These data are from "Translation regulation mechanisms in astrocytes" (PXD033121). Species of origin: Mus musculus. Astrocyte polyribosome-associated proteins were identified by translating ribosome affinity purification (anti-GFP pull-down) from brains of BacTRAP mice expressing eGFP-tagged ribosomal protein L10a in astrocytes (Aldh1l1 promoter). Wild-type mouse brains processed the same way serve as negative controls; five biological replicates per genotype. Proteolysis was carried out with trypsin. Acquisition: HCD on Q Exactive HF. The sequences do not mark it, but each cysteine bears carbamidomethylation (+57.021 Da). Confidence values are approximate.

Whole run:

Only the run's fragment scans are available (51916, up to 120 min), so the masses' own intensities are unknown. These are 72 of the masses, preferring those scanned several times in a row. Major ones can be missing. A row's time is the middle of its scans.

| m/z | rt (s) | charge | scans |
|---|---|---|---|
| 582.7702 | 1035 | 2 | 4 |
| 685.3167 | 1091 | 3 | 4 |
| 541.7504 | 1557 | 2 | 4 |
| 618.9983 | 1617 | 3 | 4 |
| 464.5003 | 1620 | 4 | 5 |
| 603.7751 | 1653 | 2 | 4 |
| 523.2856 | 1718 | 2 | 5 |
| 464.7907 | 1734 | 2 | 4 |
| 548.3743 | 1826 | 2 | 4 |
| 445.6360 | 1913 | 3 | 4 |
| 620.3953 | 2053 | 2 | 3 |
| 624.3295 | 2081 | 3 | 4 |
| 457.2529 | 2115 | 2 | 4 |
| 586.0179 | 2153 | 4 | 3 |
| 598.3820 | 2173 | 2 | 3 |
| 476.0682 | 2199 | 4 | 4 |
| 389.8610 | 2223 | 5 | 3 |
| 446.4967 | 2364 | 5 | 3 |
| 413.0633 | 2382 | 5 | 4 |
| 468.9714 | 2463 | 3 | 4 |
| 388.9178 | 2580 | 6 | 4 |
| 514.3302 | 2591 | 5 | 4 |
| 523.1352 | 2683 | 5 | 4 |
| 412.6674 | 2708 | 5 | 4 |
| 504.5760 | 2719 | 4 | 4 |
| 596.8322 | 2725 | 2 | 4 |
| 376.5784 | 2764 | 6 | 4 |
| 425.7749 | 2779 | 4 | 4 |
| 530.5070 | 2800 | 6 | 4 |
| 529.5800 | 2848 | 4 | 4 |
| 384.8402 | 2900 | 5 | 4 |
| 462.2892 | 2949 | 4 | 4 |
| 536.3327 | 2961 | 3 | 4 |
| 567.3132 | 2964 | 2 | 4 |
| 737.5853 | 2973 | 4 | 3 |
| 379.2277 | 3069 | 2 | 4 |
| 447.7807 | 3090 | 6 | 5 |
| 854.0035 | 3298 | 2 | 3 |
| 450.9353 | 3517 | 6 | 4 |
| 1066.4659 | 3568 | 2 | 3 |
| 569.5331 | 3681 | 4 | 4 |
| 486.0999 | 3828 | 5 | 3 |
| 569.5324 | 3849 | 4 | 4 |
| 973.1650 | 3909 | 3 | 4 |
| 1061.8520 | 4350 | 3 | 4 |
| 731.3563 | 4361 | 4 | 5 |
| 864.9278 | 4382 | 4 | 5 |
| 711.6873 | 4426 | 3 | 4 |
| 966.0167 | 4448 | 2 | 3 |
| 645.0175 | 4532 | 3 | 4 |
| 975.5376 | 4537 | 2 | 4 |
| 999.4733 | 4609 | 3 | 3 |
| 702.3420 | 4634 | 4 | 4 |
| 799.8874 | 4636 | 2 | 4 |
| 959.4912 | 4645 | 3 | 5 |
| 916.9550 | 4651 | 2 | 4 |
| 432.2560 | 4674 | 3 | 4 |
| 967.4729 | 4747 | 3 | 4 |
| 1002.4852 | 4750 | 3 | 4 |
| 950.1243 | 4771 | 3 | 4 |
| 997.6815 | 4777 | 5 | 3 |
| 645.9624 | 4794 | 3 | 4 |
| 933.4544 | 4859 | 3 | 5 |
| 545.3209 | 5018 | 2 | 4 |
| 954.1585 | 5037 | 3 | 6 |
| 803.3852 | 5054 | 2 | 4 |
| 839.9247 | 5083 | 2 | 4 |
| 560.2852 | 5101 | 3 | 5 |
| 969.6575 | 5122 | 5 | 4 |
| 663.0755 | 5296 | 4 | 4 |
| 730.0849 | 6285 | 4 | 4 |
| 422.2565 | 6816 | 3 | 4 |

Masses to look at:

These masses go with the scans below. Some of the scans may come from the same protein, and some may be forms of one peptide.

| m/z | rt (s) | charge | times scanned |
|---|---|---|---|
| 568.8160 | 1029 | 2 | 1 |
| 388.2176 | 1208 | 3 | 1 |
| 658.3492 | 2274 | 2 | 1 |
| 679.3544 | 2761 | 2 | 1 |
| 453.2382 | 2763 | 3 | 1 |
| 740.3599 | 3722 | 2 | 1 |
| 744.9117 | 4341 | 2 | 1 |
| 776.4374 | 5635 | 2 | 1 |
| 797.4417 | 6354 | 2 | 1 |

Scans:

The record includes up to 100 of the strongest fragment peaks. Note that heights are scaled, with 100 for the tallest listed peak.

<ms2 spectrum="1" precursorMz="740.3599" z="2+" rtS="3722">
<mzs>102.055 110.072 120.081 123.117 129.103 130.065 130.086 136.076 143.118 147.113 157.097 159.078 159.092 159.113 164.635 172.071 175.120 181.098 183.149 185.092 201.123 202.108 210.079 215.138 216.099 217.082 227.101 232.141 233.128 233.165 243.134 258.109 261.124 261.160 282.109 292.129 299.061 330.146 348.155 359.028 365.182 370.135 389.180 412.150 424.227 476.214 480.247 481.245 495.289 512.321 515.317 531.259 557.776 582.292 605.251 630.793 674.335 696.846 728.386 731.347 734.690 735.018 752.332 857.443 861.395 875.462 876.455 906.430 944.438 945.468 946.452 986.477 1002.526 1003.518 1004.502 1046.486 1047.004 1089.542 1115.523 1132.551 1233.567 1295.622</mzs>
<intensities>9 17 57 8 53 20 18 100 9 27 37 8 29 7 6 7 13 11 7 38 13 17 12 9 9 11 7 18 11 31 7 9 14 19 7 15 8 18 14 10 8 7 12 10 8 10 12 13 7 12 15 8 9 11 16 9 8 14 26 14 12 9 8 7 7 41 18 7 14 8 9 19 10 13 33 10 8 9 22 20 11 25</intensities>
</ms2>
Putative peptide: SPYQEFTDH(+15.99)LVK (0.70); or anything else (0.30)
Protein: Small ribosomal subunit protein uS5 (Rps2, P25444), if the peptide is right
Fragment assignments:
102.055	immonium E
110.072	immonium H
120.081	immonium F
129.103	y1-H2O
130.086	y1-NH3
136.076	immonium Y
147.113	y1
157.097	a2
185.092	b2
217.082	int TD
233.128	int PY-CO
258.109	int QE
261.124	int PY
292.129	int YQ
330.146	b3-H2O
348.155	b3
370.135	int TDH(+15.99)
389.180	int PYQ
476.214	b4
495.289	y4-NH3
512.321	y4
557.776	y9-H2O^2
605.251	b5
696.846	y11^2
728.386	y6
731.347	prec-H2O^2
752.332	b6
857.443	y7-H2O
875.462	y7
1004.502	y8
1115.523	y9-NH3
1132.551	y9
1295.622	y10

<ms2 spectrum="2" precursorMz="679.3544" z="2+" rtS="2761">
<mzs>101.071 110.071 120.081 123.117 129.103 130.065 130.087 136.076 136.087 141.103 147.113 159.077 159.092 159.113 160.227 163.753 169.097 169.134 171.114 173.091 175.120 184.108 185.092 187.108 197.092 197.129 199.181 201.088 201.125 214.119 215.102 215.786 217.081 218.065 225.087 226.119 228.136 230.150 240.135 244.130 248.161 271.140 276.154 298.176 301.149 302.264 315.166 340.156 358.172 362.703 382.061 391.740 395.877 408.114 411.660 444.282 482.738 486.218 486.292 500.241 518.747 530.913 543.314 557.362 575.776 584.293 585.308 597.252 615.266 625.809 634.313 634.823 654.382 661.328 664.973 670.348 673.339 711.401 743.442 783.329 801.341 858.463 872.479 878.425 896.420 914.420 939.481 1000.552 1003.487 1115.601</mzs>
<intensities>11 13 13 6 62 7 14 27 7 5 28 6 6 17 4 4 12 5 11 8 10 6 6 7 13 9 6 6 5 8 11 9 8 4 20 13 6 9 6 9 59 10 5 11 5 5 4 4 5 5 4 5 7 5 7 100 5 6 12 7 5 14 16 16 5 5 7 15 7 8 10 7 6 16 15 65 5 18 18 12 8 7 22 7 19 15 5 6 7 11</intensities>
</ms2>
Putative peptide: (+42.01)-AEDKEWIPVTK (0.90)
Protein: Small ribosomal subunit protein uS5 (Rps2, P25444)
Fragment assignments:
129.103	y1-H2O
130.087	y1-NH3
147.113	y1
159.092	immonium W
169.134	int PV-CO
197.129	int PV
201.125	int VT
215.102	a2
225.087	b2-H2O
230.150	y2-H2O
244.130	int DK
248.161	y2
298.176	int PVT
444.282	y4
486.218	b4
557.362	y5
597.252	b5-H2O
615.266	b5
670.348	prec-H2O^2
743.442	y6
783.329	b6-H2O
801.341	b6
872.479	y7
896.420	b7-H2O
914.420	b7
1115.601	y9

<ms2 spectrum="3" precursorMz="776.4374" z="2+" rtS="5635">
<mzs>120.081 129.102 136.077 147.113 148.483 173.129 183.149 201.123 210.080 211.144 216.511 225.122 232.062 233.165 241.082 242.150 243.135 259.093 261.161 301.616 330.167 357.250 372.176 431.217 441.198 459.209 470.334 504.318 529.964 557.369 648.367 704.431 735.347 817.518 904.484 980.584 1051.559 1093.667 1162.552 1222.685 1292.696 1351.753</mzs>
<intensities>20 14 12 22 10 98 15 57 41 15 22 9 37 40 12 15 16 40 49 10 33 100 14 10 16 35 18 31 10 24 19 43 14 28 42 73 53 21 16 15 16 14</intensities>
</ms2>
Putative peptide: SLEEIYLFSLPIK (0.99)
Protein: Small ribosomal subunit protein uS5 (Rps2, P25444)
Fragment assignments:
120.081	immonium F
129.102	y1-H2O
136.077	immonium Y
147.113	y1
173.129	a2
183.149	int LP-CO
201.123	b2
211.144	int LP
225.122	int LE-H2O
233.165	int LF-CO
241.082	int EE-H2O
243.135	int LE
259.093	int EE
261.161	int LF
330.167	b3
357.250	y3
372.176	int LEE
431.217	a4
441.198	b4-H2O
459.209	b4
470.334	y4
557.369	y5
704.431	y6
817.518	y7
980.584	y8
1093.667	y9
1351.753	y11

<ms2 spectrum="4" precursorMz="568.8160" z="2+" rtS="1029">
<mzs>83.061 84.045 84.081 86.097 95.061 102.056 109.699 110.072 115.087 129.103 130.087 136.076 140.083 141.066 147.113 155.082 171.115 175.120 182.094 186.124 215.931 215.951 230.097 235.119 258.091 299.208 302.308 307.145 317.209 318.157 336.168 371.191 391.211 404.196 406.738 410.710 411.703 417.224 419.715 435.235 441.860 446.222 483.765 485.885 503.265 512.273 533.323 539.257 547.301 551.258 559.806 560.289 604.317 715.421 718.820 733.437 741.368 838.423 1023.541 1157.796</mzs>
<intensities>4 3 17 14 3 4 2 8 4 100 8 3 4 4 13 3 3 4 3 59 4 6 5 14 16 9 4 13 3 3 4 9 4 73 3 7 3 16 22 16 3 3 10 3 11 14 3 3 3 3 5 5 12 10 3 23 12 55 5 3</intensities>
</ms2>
Putative peptide: IGKPHTVPCK (0.99)
Protein: Small ribosomal subunit protein uS5 (Rps2, P25444)
Fragment assignments:
84.081	immonium K-NH3
86.097	immonium L/I
110.072	immonium H
129.103	y1-H2O
130.087	y1-NH3
147.113	y1
171.115	b2
186.124	int GK
230.097	int PC-CO
235.119	int PH
258.091	int PC
299.208	b3
307.145	y2
318.157	int PHT-H2O
336.168	int PHT
371.191	y6^2
404.196	y3
406.738	b8-H2O^2
410.710	y7-H2O^2
419.715	y7^2
435.235	int PHTV
483.765	y8^2
503.265	y4
512.273	y9^2
533.323	b5
559.806	prec-H2O^2
604.317	y5
715.421	b7-H2O
733.437	b7
741.368	y6
838.423	y7
1023.541	y9

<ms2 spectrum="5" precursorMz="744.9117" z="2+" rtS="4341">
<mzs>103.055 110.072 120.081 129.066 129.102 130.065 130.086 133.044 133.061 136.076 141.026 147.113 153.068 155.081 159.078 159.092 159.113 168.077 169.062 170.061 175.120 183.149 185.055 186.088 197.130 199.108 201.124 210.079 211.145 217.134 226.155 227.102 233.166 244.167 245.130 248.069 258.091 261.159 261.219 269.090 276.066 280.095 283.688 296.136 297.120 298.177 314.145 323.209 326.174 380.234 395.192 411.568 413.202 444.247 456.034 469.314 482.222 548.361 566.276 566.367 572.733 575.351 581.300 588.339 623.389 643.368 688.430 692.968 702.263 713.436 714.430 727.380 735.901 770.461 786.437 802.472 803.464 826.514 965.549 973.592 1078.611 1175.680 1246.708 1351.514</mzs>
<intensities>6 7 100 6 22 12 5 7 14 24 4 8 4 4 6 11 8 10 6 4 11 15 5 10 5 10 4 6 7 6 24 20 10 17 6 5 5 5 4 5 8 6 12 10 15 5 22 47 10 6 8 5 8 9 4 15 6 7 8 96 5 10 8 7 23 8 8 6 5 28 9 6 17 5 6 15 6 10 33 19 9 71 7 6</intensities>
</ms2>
Putative peptide: QGQPIYNISSLLR (0.99)
Protein: Syntaphilin (Snph, Q80U23)
Fragment assignments:
136.076	immonium Y
168.077	b2-H2O
169.062	b2-NH3
175.120	y1
186.088	b2
296.136	b3-H2O
297.120	b3-NH3
314.145	b3
575.351	y5
588.339	y10^2
643.368	y11-H2O^2
688.430	y6
735.901	prec-H2O^2
802.472	y7
965.549	y8
1078.611	y9
1175.680	y10

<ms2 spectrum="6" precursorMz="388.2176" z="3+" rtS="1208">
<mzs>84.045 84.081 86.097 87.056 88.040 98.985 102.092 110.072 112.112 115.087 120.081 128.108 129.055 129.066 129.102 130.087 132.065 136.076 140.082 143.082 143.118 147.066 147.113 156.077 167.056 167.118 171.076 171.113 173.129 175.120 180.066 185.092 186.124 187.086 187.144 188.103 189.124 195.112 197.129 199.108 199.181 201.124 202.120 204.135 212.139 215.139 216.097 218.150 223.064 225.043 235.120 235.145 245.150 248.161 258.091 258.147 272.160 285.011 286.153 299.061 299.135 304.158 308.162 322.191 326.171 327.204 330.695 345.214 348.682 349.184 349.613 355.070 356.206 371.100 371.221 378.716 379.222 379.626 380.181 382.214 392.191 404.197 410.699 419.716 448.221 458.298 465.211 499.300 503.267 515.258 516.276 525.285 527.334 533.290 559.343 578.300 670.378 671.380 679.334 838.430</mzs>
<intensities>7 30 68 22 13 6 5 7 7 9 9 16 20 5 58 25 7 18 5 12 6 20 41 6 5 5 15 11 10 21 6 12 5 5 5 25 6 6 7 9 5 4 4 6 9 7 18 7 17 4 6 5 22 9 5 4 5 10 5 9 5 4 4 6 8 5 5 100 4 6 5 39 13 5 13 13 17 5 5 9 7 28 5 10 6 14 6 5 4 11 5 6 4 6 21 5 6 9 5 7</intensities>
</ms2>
Relative to scan 4, the neutral mass is about 26.01 Da heavier. The peaks in common include that scan's y1, y3, y4, y7 and y7^2. Moved by the same mass: scan 4's b2 to 197.129, b5 to 559.343.
Putative peptide: (+26.02)-IGKPHTVPCK (0.70); or anything else (0.30)
Protein: Small ribosomal subunit protein uS5 (Rps2, P25444), if the peptide is right
Fragment assignments:
84.081	immonium K-NH3
86.097	immonium L/I
110.072	immonium H
112.112	a1
129.102	y1-H2O
130.087	y1-NH3
147.113	y1
197.129	b2
330.695	b6^2
371.221	b7-H2O^2
382.214	prec-H2O^3
404.197	y3
419.716	y7^2
503.267	y4
559.343	b5
838.430	y7

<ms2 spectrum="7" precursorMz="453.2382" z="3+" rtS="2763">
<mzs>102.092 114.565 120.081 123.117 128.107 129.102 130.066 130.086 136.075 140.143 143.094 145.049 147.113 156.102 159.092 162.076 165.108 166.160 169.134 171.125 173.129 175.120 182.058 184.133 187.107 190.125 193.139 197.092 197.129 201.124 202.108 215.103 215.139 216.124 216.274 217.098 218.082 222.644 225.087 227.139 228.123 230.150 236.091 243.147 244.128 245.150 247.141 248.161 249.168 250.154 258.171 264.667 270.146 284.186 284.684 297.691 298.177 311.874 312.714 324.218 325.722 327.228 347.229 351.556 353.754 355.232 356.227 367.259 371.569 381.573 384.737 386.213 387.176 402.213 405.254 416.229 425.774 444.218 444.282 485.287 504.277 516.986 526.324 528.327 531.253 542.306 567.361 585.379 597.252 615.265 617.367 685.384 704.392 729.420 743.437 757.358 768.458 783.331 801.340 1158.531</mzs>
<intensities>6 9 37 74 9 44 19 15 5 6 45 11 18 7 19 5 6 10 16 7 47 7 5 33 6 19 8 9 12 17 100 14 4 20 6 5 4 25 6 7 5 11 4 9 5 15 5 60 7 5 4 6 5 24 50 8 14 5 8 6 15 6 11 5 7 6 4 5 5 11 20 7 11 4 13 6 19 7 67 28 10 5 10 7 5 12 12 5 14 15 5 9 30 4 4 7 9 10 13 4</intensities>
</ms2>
Same neutral mass as scan 2, in a different charge state and at about the same time. Shared peaks include scan 2's b5, b6, y1, y2, y4 and y6.
Putative peptide: (+42.01)-AEDKEWIPVTK (0.85); or anything else (0.15)
Protein: Small ribosomal subunit protein uS5 (Rps2, P25444)
Fragment assignments:
129.102	y1-H2O
130.086	y1-NH3
147.113	y1
159.092	immonium W
215.103	a2
222.644	y4^2
225.087	b2-H2O
230.150	y2-H2O
248.161	y2
298.177	int PVT
347.229	y3
444.282	y4
597.252	b5-H2O
615.265	b5
743.437	y6
783.331	b6-H2O
801.340	b6

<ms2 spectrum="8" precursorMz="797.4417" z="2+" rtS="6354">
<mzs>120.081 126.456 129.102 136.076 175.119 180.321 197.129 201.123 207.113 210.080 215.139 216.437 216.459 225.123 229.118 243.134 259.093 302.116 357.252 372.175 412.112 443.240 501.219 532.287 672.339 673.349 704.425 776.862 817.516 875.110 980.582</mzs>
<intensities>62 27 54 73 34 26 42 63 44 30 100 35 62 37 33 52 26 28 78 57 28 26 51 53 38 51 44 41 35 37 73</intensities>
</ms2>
Compared with scan 3, this peptide measures about 42.01 Da heavier. The peaks in common include scan 3's y3, y7 and y8. Shifted by that mass: scan 3's b2 to 243.134, b3 to 372.175, b4 to 501.219.
Putative peptide: (+42.01)-SLEEIYLFSLPIK (0.90)
Protein: Small ribosomal subunit protein uS5 (Rps2, P25444)
Fragment assignments:
120.081	immonium F
129.102	y1-H2O
136.076	immonium Y
201.123	int SL
215.139	a2
225.123	b2-H2O
243.134	b2
259.093	int EE
357.252	y3
372.175	b3
501.219	b4
817.516	y7
980.582	y8

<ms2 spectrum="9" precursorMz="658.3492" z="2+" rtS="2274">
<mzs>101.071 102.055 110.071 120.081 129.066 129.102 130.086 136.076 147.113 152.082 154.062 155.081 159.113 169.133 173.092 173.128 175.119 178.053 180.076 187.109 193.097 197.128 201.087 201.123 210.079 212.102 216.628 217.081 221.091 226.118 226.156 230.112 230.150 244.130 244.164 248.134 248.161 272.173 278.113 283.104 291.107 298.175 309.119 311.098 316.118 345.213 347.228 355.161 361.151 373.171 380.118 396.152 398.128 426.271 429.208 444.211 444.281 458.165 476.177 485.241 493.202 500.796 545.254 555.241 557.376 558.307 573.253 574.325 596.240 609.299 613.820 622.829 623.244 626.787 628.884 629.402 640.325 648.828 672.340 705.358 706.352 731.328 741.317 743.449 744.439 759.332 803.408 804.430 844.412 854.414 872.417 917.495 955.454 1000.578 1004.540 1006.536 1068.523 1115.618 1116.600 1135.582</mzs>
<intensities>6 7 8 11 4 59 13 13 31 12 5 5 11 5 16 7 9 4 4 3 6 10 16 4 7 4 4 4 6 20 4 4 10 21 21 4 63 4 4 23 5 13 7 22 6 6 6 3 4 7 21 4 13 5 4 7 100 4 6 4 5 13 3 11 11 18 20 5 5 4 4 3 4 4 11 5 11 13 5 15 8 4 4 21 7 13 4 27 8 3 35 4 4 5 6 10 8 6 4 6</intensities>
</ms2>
Relative to scan 7, the neutral mass is about 42.01 Da lighter. Recurring here: that scan's y1, y2, y3, y4 and y6. Moved by the same mass: scan 7's b5 to 573.253, b6 to 759.332.
Putative peptide: AEDKEWIPVTK (0.99)
Protein: Small ribosomal subunit protein uS5 (Rps2, P25444)
Fragment assignments:
102.055	immonium E
129.102	y1-H2O
130.086	y1-NH3
147.113	y1
169.133	int PV-CO
173.092	a2
173.128	int VT-CO
197.128	int PV
201.087	b2
201.123	int VT
230.150	y2-H2O
244.130	int DK
248.161	y2
298.175	int PVT
316.118	b3
347.228	y3
355.161	int EDK-H2O
373.171	int EDK
426.271	y4-H2O
444.211	b4
444.281	y4
485.241	b8^2
500.796	y8^2
545.254	a5
555.241	b5-H2O
557.376	y5
558.307	y9^2
573.253	b5
613.820	y10-H2O^2
622.829	y10^2
741.317	b6-H2O
743.449	y6
759.332	b6
854.414	b7-H2O
872.417	b7
1000.578	y8
1068.523	b9
1115.618	y9

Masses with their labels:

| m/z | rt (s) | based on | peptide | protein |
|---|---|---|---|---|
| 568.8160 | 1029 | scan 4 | IGKPHTVPCK | Rps2 |
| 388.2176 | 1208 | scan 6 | (+26.02)-IGKPHTVPCK (uncertain) | Rps2, if the peptide is right |
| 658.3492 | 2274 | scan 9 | AEDKEWIPVTK | Rps2 |
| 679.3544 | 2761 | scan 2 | (+42.01)-AEDKEWIPVTK | Rps2 |
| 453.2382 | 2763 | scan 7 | (+42.01)-AEDKEWIPVTK | Rps2 |
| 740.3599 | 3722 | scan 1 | SPYQEFTDH(+15.99)LVK (uncertain) | Rps2, if the peptide is right |
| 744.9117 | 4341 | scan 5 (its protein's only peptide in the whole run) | QGQPIYNISSLLR | Snph (rests on one peptide) |
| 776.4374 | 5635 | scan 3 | SLEEIYLFSLPIK | Rps2 |
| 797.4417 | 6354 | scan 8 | (+42.01)-SLEEIYLFSLPIK | Rps2 |

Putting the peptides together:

- Scans 2, 3, 4, 7, 8 and 9: 3 peptides of Small ribosomal subunit protein uS5 (Rps2, P25444). These scans cover residues 55-65, 77-89 and 174-183 of its 293 residues. Scans 1 and 6 may belong here too.